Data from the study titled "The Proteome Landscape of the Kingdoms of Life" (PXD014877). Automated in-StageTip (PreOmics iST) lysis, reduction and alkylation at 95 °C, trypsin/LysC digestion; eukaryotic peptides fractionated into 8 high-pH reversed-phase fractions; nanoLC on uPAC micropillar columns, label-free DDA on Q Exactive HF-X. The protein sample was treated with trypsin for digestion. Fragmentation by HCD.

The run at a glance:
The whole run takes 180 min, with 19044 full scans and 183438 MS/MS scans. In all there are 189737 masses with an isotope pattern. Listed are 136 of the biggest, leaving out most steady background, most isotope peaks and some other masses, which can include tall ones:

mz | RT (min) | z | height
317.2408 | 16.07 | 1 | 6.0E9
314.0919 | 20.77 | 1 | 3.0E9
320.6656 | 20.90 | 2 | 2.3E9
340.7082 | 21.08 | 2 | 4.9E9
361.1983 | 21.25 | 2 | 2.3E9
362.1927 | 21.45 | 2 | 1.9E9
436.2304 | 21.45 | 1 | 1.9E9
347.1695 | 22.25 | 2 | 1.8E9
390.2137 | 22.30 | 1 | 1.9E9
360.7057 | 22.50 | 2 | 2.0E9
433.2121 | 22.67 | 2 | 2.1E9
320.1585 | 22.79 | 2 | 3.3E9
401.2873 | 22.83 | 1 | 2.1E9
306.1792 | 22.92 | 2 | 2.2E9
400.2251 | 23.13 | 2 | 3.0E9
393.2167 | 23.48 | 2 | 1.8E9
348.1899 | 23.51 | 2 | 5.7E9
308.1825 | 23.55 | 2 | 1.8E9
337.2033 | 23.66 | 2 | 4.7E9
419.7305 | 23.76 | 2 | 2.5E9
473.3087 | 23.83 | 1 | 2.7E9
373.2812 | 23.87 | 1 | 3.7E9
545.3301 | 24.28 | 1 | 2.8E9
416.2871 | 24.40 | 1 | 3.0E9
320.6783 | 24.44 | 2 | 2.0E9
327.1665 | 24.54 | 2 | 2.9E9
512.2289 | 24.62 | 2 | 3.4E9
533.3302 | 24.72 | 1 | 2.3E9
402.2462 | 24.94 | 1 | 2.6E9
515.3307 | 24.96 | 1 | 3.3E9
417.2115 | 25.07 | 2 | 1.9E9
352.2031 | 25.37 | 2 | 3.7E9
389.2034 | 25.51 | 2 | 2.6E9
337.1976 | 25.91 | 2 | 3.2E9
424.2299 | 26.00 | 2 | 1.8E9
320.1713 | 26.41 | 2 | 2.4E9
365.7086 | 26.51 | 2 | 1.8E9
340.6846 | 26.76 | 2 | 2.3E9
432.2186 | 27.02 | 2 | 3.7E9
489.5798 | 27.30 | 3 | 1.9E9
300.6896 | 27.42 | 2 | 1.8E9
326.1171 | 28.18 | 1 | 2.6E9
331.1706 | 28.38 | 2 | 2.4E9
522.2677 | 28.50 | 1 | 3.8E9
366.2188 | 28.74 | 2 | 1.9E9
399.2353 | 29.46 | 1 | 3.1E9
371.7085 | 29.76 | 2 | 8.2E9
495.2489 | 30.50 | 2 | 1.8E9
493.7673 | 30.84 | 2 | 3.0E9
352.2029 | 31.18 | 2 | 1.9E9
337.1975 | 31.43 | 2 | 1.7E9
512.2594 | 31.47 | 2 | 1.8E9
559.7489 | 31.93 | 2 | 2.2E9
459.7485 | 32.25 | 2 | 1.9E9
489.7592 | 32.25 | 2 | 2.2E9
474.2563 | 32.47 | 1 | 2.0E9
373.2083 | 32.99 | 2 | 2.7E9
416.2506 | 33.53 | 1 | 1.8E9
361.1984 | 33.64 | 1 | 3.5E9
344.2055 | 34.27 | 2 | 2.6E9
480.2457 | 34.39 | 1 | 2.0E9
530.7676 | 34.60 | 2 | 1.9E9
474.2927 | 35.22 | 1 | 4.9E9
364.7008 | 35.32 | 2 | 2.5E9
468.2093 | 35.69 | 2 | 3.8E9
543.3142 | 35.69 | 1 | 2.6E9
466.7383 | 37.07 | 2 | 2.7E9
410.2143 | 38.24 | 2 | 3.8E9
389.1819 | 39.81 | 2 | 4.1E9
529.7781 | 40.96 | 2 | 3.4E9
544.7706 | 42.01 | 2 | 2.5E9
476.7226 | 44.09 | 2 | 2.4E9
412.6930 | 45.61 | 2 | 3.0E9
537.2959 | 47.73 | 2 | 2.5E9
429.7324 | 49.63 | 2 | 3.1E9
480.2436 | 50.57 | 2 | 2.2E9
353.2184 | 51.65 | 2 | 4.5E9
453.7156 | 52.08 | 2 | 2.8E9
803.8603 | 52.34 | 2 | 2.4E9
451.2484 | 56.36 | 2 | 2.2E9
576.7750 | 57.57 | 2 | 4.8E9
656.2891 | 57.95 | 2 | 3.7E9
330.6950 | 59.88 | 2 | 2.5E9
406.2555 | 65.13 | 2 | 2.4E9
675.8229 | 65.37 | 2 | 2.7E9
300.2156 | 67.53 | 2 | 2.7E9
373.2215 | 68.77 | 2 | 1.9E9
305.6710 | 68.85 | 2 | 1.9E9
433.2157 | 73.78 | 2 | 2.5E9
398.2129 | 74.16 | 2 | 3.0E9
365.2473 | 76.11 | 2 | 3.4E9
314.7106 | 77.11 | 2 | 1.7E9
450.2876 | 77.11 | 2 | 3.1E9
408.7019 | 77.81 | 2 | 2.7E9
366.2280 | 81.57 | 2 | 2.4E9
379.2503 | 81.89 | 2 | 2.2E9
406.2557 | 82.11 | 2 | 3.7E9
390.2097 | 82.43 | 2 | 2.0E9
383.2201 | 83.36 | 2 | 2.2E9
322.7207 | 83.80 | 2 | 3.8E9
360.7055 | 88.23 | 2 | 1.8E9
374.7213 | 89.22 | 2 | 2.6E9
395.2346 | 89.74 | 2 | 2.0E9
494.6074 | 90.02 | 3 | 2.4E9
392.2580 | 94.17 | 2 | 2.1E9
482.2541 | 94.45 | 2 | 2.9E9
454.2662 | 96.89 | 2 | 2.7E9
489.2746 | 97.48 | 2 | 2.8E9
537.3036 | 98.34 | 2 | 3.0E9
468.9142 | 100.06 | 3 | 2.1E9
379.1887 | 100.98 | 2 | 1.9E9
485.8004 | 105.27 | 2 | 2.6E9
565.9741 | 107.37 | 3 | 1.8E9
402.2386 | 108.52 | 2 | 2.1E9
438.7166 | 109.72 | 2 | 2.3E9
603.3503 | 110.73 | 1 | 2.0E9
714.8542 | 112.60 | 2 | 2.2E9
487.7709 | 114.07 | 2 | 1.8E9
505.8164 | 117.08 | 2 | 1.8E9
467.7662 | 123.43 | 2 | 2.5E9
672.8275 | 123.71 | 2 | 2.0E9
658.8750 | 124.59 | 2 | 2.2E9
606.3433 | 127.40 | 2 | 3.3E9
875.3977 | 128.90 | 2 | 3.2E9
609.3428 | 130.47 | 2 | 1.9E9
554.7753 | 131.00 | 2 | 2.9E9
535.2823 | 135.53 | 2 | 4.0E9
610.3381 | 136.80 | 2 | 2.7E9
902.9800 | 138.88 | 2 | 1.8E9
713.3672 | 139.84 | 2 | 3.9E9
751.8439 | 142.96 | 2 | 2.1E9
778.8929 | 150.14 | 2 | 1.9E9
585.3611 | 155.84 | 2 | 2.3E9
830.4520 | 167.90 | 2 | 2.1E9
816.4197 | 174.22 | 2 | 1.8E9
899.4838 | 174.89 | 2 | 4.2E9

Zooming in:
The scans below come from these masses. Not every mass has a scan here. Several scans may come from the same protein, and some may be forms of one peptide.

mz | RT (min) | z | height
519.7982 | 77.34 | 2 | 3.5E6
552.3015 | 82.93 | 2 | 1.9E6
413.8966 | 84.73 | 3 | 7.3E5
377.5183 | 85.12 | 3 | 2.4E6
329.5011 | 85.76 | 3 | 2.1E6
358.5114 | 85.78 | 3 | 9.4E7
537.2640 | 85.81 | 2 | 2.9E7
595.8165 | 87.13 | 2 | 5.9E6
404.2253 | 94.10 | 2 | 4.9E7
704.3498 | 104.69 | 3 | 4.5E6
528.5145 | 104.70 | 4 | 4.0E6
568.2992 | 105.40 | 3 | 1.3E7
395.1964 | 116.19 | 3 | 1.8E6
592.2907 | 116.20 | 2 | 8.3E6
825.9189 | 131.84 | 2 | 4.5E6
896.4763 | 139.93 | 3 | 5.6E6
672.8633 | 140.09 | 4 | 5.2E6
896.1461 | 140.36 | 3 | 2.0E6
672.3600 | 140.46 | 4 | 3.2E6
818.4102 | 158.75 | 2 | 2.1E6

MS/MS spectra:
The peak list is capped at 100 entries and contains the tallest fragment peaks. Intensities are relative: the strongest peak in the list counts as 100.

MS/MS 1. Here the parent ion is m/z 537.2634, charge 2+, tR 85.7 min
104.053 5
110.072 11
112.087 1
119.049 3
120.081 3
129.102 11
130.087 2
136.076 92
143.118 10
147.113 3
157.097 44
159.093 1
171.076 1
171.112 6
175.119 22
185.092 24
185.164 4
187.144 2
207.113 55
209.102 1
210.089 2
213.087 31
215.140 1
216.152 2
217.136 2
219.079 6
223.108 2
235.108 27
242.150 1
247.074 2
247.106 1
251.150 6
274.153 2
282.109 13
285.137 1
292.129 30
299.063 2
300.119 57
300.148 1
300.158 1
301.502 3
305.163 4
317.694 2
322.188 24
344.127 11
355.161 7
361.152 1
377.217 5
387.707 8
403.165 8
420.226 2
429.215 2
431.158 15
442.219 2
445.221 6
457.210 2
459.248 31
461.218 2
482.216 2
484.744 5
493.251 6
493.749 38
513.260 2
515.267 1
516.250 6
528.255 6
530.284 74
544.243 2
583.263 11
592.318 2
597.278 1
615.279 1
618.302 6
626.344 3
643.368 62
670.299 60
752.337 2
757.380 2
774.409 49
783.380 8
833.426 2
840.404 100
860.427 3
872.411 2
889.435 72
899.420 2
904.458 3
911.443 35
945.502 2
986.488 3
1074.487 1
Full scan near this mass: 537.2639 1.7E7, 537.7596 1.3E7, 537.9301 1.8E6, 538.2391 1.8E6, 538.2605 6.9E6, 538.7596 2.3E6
Annotation: y4 (530.28); y7 (889.44); y5 (643.37); b3 (300.12); y6 (774.41); a2 (157.10); y8(2+) (493.75); PD internal (213.09); y3 (459.25); y2 (322.19); b2 (185.09); y1 (175.12); b4 (431.16); b3-18 (282.11); immonium H (110.07); PDM internal (344.13); y6(2+) (387.71); a4 (403.17); DM-28 internal (219.08); a5 (516.25); y7(2+) (445.22); prec-18(2+) (528.26); immonium M (104.05); y8-18(2+) (484.74); y2-17 (305.16); immonium F (120.08); y5-17 (626.34); y8 (986.49); b5 (544.24); DM internal (247.07); y7-17 (872.41); y3-17 (442.22); PDML internal (457.21); y4-17 (513.26); y6-17 (757.38); b7 (752.34); b6 (615.28); AH internal (209.10); HF internal (285.14); immonium R-17 (112.09)
Match: SPDMLAHFR [0.99]
Source protein: AP-1 complex subunit gamma (RCJMB04_20c5, Q5ZJ83)
Apparently also in the isolation window: YAGLSTC(+57.02)FR, 2+, precursor 537.76. Ions: b2 (235.11); b3 (292.13); y3 (482.22); y4 (583.26); y5 (670.30); y6 (783.38); y7 (840.40); y8 (911.44)

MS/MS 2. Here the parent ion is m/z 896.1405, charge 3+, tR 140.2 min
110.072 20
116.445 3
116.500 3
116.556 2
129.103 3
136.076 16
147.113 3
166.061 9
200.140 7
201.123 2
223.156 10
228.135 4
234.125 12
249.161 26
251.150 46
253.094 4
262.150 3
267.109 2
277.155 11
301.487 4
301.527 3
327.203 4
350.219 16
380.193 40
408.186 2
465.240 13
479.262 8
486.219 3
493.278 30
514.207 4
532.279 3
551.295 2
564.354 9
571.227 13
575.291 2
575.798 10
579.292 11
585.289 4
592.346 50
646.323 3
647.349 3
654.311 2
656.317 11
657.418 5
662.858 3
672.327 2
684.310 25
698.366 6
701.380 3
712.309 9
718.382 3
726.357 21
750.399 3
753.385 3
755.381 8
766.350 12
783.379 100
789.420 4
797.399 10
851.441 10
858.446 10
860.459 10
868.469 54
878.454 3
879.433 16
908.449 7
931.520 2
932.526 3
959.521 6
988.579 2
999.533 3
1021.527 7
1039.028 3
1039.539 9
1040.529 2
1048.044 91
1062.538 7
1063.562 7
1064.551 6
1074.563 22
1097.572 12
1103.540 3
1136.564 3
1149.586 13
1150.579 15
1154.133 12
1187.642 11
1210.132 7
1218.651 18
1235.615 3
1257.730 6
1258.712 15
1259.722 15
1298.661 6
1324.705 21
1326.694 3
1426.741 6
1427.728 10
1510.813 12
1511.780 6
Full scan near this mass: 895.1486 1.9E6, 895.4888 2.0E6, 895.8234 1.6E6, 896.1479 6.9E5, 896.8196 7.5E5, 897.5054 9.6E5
Annotation: y21(2+) (1048.04); b5 (592.35); b2 (251.15); b3 (380.19); b4 (493.28); y11 (1074.56); y13 (1324.71); immonium H (110.07); y24(2+) (1218.65); VHI internal (350.22); y22(2+) (1097.57); y23(2+) (1154.13); y15 (1510.81); y12 (1187.64); a2 (223.16); y9 (860.46); y25(3+) (858.45); y21-17(2+) (1039.54); a5 (564.35); HELV internal (479.26); y24-17(2+) (1210.13); y10 (959.52); y8 (789.42); PSTAEV internal (585.29); y7 (718.38); y13(2+) (662.86); y2 (262.15); b14(2+) (750.40); PSTAE internal (486.22); y6 (647.35); y21-18(2+) (1039.03); y20(2+) (999.53)
Match: LHELVPSTAEVSVHIDVAAAQTGVSR [0.99]
Source protein: Mannosyltransferase (ALG12, F1P077)

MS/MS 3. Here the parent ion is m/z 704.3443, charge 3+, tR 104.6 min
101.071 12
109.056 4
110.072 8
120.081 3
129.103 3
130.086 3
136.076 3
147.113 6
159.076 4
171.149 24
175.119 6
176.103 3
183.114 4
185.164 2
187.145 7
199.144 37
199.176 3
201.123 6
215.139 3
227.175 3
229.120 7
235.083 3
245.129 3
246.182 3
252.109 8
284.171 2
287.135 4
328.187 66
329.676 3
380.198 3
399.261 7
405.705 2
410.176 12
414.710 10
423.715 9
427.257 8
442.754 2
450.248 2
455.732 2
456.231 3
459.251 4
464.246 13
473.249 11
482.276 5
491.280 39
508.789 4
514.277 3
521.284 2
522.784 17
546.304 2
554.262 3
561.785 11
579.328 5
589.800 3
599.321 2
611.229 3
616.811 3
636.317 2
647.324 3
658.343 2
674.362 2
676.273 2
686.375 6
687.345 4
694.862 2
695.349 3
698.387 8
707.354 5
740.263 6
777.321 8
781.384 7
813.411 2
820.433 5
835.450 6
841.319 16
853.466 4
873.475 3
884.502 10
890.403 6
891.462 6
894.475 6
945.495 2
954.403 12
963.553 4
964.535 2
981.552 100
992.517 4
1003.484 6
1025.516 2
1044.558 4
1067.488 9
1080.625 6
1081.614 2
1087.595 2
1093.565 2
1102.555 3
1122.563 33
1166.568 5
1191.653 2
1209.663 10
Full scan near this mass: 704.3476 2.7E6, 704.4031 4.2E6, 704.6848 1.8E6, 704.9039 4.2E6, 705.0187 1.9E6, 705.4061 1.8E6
Annotation: b10(2+) (522.78); y6 (841.32); b9-18(2+) (464.25); y7 (954.40); b9(2+) (473.25); b8-18(2+) (414.71); b8(2+) (423.72); y8 (1067.49); immonium H (110.07); y6-64 (777.32); b2 (252.11); SVVL internal (399.26); y7-64 (890.40); y1 (175.12); y8-64 (1003.48); b11(2+) (579.33); y2-17 (287.14); b10 (1044.56); b2-17 (235.08); b6(2+) (329.68); b7(2+) (380.20); y4 (611.23); y9-64 (1102.56); b5 (521.28); b9 (945.50); b6 (658.34); y5-64 (676.27)
Match: NHGVLHTSVVLLTEM(+15.99)C(+57.02)ER [0.90]
Source protein: AP-1 complex subunit gamma (RCJMB04_20c5, Q5ZJ83)

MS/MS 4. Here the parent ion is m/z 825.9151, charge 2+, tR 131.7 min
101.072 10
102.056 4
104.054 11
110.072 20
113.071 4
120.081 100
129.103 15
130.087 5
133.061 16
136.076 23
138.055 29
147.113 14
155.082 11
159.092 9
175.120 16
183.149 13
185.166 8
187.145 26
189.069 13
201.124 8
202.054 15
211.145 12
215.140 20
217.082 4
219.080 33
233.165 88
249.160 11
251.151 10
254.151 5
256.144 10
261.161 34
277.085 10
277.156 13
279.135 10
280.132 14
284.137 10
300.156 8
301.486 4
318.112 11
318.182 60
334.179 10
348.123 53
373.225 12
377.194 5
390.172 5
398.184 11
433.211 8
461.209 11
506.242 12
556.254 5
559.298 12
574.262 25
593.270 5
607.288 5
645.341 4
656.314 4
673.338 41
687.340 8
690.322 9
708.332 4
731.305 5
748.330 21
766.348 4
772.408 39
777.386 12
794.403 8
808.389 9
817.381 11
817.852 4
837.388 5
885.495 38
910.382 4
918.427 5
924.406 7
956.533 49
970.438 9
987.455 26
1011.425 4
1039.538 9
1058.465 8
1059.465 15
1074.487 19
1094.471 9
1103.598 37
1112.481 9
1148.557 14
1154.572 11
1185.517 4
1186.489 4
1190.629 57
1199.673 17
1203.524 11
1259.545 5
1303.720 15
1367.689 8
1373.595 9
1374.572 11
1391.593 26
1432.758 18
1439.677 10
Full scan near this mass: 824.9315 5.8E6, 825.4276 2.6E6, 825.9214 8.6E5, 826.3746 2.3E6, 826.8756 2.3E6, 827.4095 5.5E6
Annotation: immonium F (120.08); y11 (1190.63); b3 (348.12); y9 (956.53); y6 (673.34); y7 (772.41); y8 (885.50); y10 (1103.60); b2 (219.08); b7-18 (748.33); y13 (1432.76); y1 (175.12); y12 (1303.72); y5 (559.30); b4 (461.21); b2-64 (155.08); immonium M (104.05); a4 (433.21); M(+15.99)EL internal (390.17); immonium E (102.06); b7 (766.35); y6-17 (656.31)
Match: AM(+15.99)ELSFALVNGNNVR [0.99]
Source protein: AP-1 complex subunit gamma (RCJMB04_20c5, Q5ZJ83)

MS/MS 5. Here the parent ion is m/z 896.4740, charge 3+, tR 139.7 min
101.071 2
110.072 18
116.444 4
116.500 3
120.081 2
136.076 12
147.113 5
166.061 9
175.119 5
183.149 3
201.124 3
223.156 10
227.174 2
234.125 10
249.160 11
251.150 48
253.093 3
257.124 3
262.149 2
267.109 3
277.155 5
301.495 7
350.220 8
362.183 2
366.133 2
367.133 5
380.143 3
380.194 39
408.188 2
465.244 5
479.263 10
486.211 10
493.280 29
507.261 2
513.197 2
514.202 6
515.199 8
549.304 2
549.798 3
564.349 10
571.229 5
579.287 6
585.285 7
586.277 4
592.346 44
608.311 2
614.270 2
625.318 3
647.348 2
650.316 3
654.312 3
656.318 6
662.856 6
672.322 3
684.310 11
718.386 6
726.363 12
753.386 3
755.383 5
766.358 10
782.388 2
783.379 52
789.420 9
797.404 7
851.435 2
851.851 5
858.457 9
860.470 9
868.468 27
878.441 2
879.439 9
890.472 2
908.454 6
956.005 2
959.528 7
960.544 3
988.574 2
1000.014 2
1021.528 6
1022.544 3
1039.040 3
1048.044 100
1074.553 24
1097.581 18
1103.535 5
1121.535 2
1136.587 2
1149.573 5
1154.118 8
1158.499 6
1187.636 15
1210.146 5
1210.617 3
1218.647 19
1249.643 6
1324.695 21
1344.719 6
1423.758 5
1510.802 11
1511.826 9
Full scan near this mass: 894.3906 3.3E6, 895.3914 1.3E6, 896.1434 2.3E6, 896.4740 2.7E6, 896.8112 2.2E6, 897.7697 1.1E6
Annotation: y21(2+) (1048.04); b2 (251.15); b5 (592.35); b3 (380.19); b4 (493.28); y11 (1074.55); y13 (1324.70); y24(2+) (1218.65); immonium H (110.07); y22(2+) (1097.58); y12 (1187.64); y15 (1510.80); a2 (223.16); HELV internal (479.26); a5 (564.35); y8 (789.42); y9 (860.47); y23(2+) (1154.12); VHI internal (350.22); y10 (959.53); PSTAEV internal (585.29); y13(2+) (662.86); b13-18 (1344.72); y7 (718.39); y24-17(2+) (1210.15); y1 (175.12); y14 (1423.76); VHID internal (465.24); HE internal (267.11); y21-18(2+) (1039.04); y19(2+) (956.01); b3-18 (362.18); y6 (647.35); prec-17(3+) (890.47); y2 (262.15); immonium Q (101.07)
Match: LHELVPSTAEVSVHIDVAAAQTGVSR at M+1 [0.99]
Source protein: Mannosyltransferase (ALG12, F1P077)

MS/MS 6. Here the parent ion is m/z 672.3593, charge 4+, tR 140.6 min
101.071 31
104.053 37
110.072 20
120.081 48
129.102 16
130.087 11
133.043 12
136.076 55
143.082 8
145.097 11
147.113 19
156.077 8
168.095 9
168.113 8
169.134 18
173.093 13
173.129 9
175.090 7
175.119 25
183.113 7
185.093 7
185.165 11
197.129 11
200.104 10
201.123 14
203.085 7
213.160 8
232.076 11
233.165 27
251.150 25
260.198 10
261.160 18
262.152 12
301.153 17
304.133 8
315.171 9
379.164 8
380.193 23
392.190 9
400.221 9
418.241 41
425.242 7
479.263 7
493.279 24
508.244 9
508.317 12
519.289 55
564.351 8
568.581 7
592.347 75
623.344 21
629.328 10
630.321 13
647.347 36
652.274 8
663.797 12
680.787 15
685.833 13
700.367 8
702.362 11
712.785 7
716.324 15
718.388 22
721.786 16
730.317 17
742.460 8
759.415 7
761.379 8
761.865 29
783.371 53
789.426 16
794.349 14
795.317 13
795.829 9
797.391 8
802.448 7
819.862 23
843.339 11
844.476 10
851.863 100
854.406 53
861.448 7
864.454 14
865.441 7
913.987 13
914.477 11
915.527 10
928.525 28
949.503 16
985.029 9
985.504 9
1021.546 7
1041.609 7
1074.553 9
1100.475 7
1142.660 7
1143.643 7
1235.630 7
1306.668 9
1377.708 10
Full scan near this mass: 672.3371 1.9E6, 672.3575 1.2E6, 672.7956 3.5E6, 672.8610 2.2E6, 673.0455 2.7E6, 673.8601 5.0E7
Same neutral mass as scan 2, at another charge and at about the same time. The peaks in common include that scan's b3, b4, b5, y2, y6, y7, y8 and y11.
Annotation: b5 (592.35); y5 (519.29); y4 (418.24); y6 (647.35); immonium Q (101.07); b2 (251.15); y1 (175.12); b4 (493.28); b3 (380.19); y7 (718.39); immonium H (110.07); AQT internal (301.15); b18(2+) (949.50); y8 (789.43); b16(2+) (864.45); b17(2+) (913.99); y6-17 (630.32); y2 (262.15); y6-18(2+) (315.17); b19(2+) (985.03); y11 (1074.55); y7-18 (700.37); a5 (564.35); y17-17(2+) (861.45); HELV internal (479.26)
Match: LHELVPSTAEVSVHIDVAAAQTGVSR [0.99]
Source protein: Mannosyltransferase (ALG12, F1P077)

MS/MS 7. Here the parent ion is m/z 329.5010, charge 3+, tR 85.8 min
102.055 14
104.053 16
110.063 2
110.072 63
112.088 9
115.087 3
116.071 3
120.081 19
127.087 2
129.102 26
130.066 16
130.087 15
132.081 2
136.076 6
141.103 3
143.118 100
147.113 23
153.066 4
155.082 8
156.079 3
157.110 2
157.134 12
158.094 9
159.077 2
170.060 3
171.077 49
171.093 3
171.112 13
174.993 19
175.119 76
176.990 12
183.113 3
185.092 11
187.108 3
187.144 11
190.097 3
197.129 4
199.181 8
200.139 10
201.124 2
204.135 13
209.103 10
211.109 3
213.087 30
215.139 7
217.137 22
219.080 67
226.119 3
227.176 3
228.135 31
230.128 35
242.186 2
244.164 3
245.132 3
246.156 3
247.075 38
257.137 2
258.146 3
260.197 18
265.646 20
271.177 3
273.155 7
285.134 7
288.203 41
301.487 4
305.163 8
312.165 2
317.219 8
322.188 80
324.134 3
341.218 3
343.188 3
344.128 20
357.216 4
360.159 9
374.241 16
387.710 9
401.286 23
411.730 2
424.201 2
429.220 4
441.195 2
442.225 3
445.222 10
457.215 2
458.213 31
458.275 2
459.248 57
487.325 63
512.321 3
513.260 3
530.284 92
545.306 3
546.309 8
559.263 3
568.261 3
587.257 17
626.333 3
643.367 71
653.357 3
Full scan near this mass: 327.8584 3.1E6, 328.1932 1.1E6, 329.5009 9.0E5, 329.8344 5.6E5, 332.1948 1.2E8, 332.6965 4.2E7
Relative to scan 1, this peptide measures about 87.03 Da lighter. Recurring here: scan 1's y1, y2, y3, y4, y5, y6(2+) and y7(2+). Moved by the same mass: that scan's b3 to 213.09 (b2 here), b4 to 344.13 (b3 here), b5 to 457.22 (b4 here).
Annotation: y4 (530.28); y2 (322.19); y1 (175.12); y5 (643.37); DM-28 internal (219.08); immonium H (110.07); y3 (459.25); DM internal (247.08); y3(2+) (230.13); b2 (213.09); ML-28 internal (217.14); b3 (344.13); y4(2+) (265.65); immonium F (120.08); immonium M (104.05); a2 (185.09); AH internal (209.10); y7(2+) (445.22); y6(2+) (387.71); immonium R-17 (112.09); DML internal (360.16); y1-17 (158.09); y2-17 (305.16); HF internal (285.13); a4 (429.22); y3-17 (442.23); ML internal (245.13); y4-17 (513.26); b4 (457.22); y1-18 (157.11)
Match: PDMLAHFR [0.99]
Source protein: AP-1 complex subunit gamma (RCJMB04_20c5, Q5ZJ83)

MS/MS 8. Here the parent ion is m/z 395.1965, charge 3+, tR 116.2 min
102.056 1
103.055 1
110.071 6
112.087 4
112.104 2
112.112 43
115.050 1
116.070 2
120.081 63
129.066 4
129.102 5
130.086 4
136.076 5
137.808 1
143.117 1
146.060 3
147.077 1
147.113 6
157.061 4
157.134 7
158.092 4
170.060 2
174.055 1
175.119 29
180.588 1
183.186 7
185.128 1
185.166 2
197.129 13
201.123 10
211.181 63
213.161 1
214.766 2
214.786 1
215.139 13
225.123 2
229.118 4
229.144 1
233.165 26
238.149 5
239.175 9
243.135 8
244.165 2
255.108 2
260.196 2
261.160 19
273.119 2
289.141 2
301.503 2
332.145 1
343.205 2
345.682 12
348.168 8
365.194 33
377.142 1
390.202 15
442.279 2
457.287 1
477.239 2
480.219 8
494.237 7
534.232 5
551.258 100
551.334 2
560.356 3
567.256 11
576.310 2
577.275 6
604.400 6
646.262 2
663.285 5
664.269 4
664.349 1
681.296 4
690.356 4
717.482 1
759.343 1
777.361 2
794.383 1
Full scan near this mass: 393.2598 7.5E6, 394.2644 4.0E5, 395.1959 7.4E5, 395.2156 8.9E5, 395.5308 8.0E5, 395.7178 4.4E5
Annotation: immonium F (120.08); y2 (365.19); y1 (175.12); a2 (233.17); b2 (261.16); b3 (390.20); y4 (567.26); y2-17 (348.17); y3 (480.22); y5-18 (663.29); y5 (681.30); y5-17 (664.27); y1-17 (158.09); immonium R-17 (112.09); y6-17 (777.36); immonium E (102.06); y5-18(2+) (332.15); y6 (794.38)
Match: FLEINSDW(+3.99)R [0.90]
Source protein: Mannosyltransferase (ALG12, F1P077)

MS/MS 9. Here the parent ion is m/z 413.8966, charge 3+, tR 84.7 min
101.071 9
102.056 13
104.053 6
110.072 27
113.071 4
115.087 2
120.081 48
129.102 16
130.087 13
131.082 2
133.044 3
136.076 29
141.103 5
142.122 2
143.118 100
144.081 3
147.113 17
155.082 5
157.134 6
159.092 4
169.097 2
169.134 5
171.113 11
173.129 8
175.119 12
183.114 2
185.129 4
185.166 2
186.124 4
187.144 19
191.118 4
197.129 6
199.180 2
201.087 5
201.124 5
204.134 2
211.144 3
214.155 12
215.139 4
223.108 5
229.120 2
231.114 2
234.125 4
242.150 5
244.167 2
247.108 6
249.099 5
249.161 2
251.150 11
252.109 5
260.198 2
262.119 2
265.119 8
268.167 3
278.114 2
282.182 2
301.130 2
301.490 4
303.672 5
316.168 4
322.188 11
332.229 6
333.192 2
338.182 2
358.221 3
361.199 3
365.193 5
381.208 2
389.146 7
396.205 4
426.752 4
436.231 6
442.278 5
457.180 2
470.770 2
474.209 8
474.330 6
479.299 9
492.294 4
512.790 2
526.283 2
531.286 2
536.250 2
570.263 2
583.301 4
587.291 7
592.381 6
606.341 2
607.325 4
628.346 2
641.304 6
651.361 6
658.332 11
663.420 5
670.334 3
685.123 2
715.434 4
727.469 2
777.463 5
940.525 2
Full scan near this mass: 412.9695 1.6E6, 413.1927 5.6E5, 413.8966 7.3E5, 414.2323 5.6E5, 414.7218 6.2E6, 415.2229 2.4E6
Annotation: a2 (143.12); immonium F (120.08); immonium Y (136.08); y1 (147.11); y1-18 (129.10); immonium E (102.06); y1-17 (130.09); b2 (171.11); y3 (479.30); y4 (592.38); y2 (332.23); y6 (777.46); y5 (663.42); y7(2+) (470.77); y8-18(2+) (526.28); y7 (940.53)
Match: AVEYNALFK(+57.02)K [0.75]; alternatively something unlisted [0.25]
Source protein: AP-1 complex subunit gamma (RCJMB04_20c5, Q5ZJ83), if the peptide is right

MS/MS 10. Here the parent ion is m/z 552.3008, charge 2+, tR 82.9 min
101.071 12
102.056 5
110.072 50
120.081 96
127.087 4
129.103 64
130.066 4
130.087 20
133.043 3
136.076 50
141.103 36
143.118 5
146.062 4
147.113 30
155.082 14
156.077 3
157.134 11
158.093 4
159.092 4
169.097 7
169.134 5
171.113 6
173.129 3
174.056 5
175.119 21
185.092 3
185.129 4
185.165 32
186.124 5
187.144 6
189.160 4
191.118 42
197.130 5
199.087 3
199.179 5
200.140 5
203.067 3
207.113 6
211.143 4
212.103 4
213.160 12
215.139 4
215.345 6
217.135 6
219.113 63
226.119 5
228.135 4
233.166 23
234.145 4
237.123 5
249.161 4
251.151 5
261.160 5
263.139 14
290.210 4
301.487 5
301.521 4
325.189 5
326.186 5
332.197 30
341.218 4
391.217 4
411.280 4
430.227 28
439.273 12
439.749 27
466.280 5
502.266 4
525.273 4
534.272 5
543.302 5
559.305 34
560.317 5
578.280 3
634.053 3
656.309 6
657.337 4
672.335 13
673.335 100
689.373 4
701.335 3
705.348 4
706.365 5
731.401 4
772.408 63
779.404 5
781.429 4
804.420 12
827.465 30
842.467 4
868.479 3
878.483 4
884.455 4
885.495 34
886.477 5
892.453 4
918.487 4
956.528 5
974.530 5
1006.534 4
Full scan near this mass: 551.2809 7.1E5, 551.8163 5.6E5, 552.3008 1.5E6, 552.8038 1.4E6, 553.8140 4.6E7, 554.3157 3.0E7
Relative to scan 4, this peptide measures about 547.23 Da lighter. The peaks in common include scan 4's y1, y6, y7, y8 and y9. Moved by the same mass: that scan's b7 to 219.11 (b2 here).
Annotation: y6 (673.34); immonium F (120.08); b2 (219.11); y7 (772.41); a2 (191.12); y8 (885.50); b3 (332.20); y1 (175.12); y6-17 (656.31); y9 (956.53); prec-18(2+) (543.30); y1-17 (158.09)
Match: FALVNGNNVR [0.99]
Source protein: AP-1 complex subunit gamma (RCJMB04_20c5, Q5ZJ83)

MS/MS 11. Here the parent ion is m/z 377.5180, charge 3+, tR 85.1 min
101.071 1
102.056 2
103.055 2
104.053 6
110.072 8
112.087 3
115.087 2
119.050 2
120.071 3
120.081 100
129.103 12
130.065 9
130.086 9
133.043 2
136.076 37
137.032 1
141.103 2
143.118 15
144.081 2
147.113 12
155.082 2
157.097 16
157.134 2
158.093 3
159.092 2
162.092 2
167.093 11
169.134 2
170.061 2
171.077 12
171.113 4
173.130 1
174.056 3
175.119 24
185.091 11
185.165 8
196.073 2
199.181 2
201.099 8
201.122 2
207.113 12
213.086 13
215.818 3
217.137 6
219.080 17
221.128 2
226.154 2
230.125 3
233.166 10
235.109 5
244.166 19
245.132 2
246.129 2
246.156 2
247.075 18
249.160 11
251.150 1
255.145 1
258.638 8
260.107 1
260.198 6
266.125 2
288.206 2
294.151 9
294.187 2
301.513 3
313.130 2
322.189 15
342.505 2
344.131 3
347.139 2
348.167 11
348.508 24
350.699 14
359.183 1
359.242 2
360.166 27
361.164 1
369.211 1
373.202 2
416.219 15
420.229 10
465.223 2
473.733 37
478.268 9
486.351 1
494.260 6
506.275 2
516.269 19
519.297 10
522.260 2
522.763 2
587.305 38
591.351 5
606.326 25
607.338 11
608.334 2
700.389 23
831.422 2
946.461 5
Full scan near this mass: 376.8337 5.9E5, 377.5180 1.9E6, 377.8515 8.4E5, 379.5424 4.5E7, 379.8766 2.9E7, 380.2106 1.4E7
Against scan 1, this peptide measures about 57.02 Da heavier. Recurring here: scan 1's b2, y1 and y2. Moved by the same mass, divided by the ion's charge: that scan's y3 to 516.27, y4 to 587.31, y5 to 700.39, y6 to 831.42, y6(2+) to 416.22.
Annotation: immonium F (120.08); y4 (587.31); y7(2+) (473.73); y1 (175.12); y8(3+) (348.51); y5 (700.39); y3 (516.27); DM internal (247.08); DM-28 internal (219.08); a2 (157.10); y2 (322.19); y6(2+) (416.22); y5(2+) (350.70); PD internal (213.09); b2 (185.09); y3(2+) (258.64); immonium H (110.07); ML-28 internal (217.14); immonium M (104.05); y7 (946.46); PDM internal (344.13); immonium R-17 (112.09); y1-17 (158.09); y7-17(2+) (465.22); y8(2+) M+1 (522.76); y8(2+) (522.26); y6 (831.42); ML internal (245.13); AH(+57.02) internal (266.13)
Match: SPDMLAH(+57.02)FR [0.90]
Source protein: AP-1 complex subunit gamma (RCJMB04_20c5, Q5ZJ83)

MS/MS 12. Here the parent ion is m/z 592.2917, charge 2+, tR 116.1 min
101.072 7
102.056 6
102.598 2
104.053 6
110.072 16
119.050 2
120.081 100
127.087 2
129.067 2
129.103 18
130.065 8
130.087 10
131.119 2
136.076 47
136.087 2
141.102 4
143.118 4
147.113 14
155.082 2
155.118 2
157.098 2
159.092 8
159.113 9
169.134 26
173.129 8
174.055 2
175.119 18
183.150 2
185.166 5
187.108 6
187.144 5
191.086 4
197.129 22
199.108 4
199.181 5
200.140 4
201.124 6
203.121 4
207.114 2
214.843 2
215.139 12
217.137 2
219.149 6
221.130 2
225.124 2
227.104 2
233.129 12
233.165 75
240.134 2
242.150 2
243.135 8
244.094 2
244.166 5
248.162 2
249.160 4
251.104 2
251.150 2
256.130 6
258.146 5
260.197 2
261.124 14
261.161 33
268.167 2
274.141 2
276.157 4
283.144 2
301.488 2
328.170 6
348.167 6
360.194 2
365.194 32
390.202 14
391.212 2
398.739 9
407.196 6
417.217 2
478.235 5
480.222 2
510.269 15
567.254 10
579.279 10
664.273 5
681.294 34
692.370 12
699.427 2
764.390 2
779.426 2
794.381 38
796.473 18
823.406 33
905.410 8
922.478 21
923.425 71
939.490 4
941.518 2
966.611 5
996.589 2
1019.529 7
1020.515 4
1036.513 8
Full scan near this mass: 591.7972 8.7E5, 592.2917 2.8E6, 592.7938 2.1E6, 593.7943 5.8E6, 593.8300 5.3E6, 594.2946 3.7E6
Same neutral mass as scan 8, at another charge and at about the same time. The peaks in common include scan 8's b2, b3, y1, y2, y3, y4, y5 and y6.
Annotation: immonium F (120.08); a2 (233.17); y7 (923.43); y6 (794.38); y5 (681.29); b2 (261.16); y2 (365.19); y1 (175.12); b3 (390.20); LE-28 internal (215.14); y4 (567.25); immonium W (159.09); y7-18 (905.41); y8 (1036.51); LE internal (243.14); y2-17 (348.17); immonium E (102.06); y5-17 (664.27); LE-18 internal (225.12); y3 (480.22)
Match: FLEINSDW(+3.99)R [0.90]
Source protein: Mannosyltransferase (ALG12, F1P077)

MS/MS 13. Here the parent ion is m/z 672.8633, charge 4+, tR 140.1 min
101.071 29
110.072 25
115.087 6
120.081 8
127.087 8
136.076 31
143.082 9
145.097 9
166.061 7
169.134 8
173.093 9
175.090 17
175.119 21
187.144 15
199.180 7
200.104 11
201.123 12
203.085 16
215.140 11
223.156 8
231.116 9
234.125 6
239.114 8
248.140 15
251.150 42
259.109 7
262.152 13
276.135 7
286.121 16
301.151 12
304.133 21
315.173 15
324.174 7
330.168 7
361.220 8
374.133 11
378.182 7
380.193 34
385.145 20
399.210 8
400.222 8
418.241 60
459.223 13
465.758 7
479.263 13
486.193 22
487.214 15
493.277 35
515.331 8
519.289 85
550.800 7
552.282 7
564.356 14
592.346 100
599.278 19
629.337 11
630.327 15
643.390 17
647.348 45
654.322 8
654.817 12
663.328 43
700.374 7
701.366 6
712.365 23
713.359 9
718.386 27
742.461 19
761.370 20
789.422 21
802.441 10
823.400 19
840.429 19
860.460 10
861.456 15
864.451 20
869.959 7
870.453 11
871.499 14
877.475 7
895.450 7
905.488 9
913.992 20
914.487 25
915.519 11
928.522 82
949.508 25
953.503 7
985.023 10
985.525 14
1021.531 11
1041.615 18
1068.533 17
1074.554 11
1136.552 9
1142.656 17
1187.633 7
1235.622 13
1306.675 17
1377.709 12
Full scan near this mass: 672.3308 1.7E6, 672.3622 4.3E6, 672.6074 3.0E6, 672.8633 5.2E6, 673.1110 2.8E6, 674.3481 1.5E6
Annotation: b5 (592.35); y5 (519.29); y4 (418.24); y6 (647.35); b2 (251.15); b4 (493.28); b3 (380.19); immonium Q (101.07); y7 (718.39); b18(2+) (949.51); immonium H (110.07); b17(2+) M+1 (914.49); y1 (175.12); y8 (789.42); b17(2+) (913.99); b16(2+) (864.45); y9 M+1 (861.46); y6-18(2+) (315.17); y6-17 (630.33); b19(2+) M+1 (985.53); HELV internal (479.26); y2 (262.15); AQT internal (301.15); y6-18 (629.34); AQ internal (200.10); y11 (1074.55); y17(2+) M+1 (870.45); y9 (860.46); b19(2+) (985.02); AA internal (143.08); TA internal (173.09); TA-28 internal (145.10); y3 (361.22); a2 (223.16); y7-18 (700.37); y12 (1187.63); b9-18(2+) (465.76); b8 (877.48); y6(2+) (324.17); y17(2+) (869.96); AA-28 internal (115.09)
Match: LHELVPSTAEVSVHIDVAAAQTGVSR at M+2 [0.99]
Source protein: Mannosyltransferase (ALG12, F1P077)

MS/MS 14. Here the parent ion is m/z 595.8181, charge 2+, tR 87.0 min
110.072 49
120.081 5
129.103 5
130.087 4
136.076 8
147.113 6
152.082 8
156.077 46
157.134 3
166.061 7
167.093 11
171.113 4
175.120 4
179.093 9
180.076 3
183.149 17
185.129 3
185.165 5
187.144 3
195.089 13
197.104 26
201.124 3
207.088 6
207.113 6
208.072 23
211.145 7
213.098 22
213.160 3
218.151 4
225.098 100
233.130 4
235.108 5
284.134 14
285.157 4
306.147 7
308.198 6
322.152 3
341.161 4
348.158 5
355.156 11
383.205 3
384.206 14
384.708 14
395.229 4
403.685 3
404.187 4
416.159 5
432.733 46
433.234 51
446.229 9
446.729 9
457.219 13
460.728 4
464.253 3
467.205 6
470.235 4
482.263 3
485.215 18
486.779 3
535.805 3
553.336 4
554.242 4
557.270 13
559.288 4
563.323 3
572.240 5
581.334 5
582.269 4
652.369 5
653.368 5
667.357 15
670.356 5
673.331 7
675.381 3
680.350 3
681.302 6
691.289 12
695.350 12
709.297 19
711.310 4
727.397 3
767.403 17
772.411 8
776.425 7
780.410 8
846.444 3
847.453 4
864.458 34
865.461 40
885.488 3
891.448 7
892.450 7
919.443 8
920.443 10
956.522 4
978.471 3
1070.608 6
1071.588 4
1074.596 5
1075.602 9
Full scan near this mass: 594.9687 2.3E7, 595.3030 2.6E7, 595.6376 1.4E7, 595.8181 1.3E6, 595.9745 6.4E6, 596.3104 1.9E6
Annotation: y7 (772.41); b3 (306.15); y6 (673.33); a2 (207.11); immonium F (120.08); b2 (235.11); y5 (559.29); y9 (956.52); y1 (175.12); y8 (885.49)
Match: SFALVNGNNVR [0.40]; alternatively something unlisted [0.60]
Source protein: AP-1 complex subunit gamma (RCJMB04_20c5, Q5ZJ83), if the peptide is right

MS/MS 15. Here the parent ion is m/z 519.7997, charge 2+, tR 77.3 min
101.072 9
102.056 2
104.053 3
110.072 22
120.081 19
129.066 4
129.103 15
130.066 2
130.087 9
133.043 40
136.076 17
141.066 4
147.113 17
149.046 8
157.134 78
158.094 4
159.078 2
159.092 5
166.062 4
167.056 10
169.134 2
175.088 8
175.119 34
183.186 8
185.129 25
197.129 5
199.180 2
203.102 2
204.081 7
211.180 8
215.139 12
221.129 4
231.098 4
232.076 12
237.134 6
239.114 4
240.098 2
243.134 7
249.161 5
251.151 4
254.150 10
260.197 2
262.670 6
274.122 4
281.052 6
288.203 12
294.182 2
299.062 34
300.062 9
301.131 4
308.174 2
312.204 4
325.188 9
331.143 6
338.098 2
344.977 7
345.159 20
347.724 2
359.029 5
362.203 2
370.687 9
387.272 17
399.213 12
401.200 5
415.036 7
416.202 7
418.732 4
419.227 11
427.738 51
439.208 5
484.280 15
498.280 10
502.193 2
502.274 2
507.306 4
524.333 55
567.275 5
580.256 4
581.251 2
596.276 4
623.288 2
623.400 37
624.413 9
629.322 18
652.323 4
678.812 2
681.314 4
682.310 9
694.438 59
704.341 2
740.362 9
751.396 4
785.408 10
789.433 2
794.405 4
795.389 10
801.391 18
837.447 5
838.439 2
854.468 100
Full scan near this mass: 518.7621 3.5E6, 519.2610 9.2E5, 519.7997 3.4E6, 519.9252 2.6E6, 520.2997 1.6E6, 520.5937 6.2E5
Annotation: y7 (854.47); a2 (157.13); y6 (694.44); y4 (524.33); y7(2+) (427.74); immonium C(cam) (133.04); y5 (623.40); y1 (175.12); b2 (185.13); immonium H (110.07); b3 (345.16); y3 (387.27); y8(2+) (484.28); y2 (288.20); C(+57.02)A internal (232.08); y7-17(2+) (419.23); b4 (416.20); C(+57.02)A-28 internal (204.08); y4(2+) (262.67); VH internal (237.13); C(+57.02)AV internal (331.14); y7-17 (837.45); y4-17 (507.31); b7 (751.40); y5(2+) (312.20); b6 (652.32); LC(+57.02) internal (274.12); y1-17 (158.09); y6(2+) (347.72); AVH internal (308.17)
Match: ALC(+57.02)AVHVIR [0.99]
Source protein: AP-1 complex subunit gamma (RCJMB04_20c5, Q5ZJ83)

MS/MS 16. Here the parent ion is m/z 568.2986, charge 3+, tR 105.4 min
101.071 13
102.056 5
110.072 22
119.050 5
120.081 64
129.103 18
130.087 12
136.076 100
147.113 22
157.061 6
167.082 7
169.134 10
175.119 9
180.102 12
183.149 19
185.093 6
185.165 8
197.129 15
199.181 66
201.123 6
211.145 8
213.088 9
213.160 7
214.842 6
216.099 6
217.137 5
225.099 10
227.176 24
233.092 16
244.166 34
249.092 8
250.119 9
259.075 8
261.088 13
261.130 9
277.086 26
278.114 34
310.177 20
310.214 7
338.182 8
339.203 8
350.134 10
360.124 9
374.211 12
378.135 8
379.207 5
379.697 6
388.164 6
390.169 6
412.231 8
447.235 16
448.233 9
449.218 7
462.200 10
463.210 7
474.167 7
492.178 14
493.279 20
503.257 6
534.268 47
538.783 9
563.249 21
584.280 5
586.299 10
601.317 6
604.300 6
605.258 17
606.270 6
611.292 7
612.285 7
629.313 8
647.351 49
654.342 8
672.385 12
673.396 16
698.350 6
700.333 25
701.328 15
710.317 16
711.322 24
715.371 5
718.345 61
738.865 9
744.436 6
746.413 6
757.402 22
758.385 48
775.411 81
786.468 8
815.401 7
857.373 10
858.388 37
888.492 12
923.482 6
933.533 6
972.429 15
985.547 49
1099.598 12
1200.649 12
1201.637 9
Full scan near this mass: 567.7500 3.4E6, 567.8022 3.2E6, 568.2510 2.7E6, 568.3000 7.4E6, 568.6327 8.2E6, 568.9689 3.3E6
Annotation: immonium Y (136.08); y6 (775.41); a2 (199.18); b6 (718.35); y5 (647.35); y8 (985.55); y6-17 (758.39); y4 (534.27); M(+15.99)E internal (277.09); b6-18 (700.33); b2 (227.18); y6-18 (757.40); y1 (147.11); immonium H (110.07); y8(2+) (493.28); y2 (310.18); PL-28 internal (183.15); y1-18 (129.10); y3 (447.24); M(+15.99)ETN internal (492.18); immonium Q (101.07); y9 (1099.60); y1-17 (130.09); y10 (1200.65); b3 (374.21); y7 (888.49); b5-18 (586.30); SH internal (225.10); M(+15.99)ET-18 internal (360.12); y12(2+) (738.87); ISH internal (338.18); M(+15.99)E-28 internal (249.09); M(+15.99)ET internal (378.14); PL internal (211.15); PLQ internal (339.20); M(+15.99)E-18 internal (259.08); b3-64 (310.21); b7 (815.40); y6-17(2+) (379.70); SHY internal (388.16); b4 (503.26); b5 (604.30); IS internal (201.12); TN internal (216.10); LM(+15.99)E internal (390.17); immonium E (102.06); y6-18(2+) (379.21)
Match: ILM(+15.99)ETNPLQISHYK [0.99]
Source protein: Mannosyltransferase (ALG12, F1P077)

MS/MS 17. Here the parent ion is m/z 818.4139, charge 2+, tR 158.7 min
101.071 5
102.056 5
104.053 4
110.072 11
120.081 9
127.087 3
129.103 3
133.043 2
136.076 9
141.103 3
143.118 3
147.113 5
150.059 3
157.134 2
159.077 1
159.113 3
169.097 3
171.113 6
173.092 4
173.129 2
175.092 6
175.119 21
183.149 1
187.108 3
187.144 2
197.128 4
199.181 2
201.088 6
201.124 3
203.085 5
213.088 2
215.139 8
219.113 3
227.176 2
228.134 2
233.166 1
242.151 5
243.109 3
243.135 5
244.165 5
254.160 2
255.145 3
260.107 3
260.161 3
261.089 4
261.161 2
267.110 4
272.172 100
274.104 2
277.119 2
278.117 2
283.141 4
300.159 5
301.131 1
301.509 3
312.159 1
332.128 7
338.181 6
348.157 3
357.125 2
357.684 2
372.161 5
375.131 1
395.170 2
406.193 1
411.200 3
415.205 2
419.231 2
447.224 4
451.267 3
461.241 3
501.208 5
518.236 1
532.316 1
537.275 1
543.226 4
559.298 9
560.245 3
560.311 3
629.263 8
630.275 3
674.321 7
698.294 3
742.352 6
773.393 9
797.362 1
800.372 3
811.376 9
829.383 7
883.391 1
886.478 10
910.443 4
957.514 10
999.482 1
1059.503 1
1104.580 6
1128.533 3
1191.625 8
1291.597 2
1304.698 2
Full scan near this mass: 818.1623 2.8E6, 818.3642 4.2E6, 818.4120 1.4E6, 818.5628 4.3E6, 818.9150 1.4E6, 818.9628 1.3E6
Annotation: y1 (175.12); y9 (957.51); y8 (886.48); y7 (773.39); immonium F (120.08); y5 (559.30); y11 (1191.63); y6 (674.32); b3 (332.13); y10 (1104.58); a2 (175.09); b2 (203.09); immonium E (102.06); immonium M (104.05); y12 (1304.70); LSFA internal (419.23)
Match: AMELSFALVN(+0.98)GNNVR [0.98]
Source protein: AP-1 complex subunit gamma (RCJMB04_20c5, Q5ZJ83)

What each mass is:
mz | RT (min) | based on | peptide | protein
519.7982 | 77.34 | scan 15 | ALC(+57.02)AVHVIR | AP-1 complex subunit gamma (Q5ZJ83)
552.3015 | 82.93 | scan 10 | FALVNGNNVR | AP-1 complex subunit gamma (Q5ZJ83)
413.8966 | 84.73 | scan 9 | AVEYNALFK(+57.02)K (uncertain) | AP-1 complex subunit gamma (Q5ZJ83), if the peptide is right
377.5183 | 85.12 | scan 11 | SPDMLAH(+57.02)FR | AP-1 complex subunit gamma (Q5ZJ83)
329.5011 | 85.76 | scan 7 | PDMLAHFR | AP-1 complex subunit gamma (Q5ZJ83)
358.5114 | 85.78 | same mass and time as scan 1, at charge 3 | SPDMLAHFR | AP-1 complex subunit gamma (Q5ZJ83)
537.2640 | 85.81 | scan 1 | SPDMLAHFR | AP-1 complex subunit gamma (Q5ZJ83)
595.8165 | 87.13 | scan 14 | SFALVNGNNVR (only a guess) | AP-1 complex subunit gamma (Q5ZJ83), if the peptide is right
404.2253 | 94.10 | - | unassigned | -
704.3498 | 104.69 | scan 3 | NHGVLHTSVVLLTEM(+15.99)C(+57.02)ER | AP-1 complex subunit gamma (Q5ZJ83)
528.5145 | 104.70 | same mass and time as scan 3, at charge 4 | NHGVLHTSVVLLTEM(+15.99)C(+57.02)ER | AP-1 complex subunit gamma (Q5ZJ83)
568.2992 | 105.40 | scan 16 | ILM(+15.99)ETNPLQISHYK | ALG12
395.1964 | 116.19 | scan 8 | FLEINSDW(+3.99)R | ALG12
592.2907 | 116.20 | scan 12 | FLEINSDW(+3.99)R | ALG12
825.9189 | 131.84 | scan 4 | AM(+15.99)ELSFALVNGNNVR | AP-1 complex subunit gamma (Q5ZJ83)
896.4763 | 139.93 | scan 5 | LHELVPSTAEVSVHIDVAAAQTGVSR at M+1 | ALG12
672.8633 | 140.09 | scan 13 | LHELVPSTAEVSVHIDVAAAQTGVSR at M+2 | ALG12
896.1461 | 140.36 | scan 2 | LHELVPSTAEVSVHIDVAAAQTGVSR | ALG12
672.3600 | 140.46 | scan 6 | LHELVPSTAEVSVHIDVAAAQTGVSR | ALG12
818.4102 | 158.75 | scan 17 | AMELSFALVN(+0.98)GNNVR | AP-1 complex subunit gamma (Q5ZJ83)

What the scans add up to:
- Scans 1, 3, 4, 7, 10, 11, 15 and 17: 6 peptides of AP-1 complex subunit gamma (RCJMB04_20c5, Q5ZJ83). These scans cover residues 158-166, 187-213 and 368-382 of its 821 residues. Scans 9 and 14 may belong here too.
- Scans 2, 5, 6, 8, 12, 13 and 16: 3 peptides of Mannosyltransferase (ALG12, F1P077). These scans cover residues 380-414 and 434-447 of its 490 residues.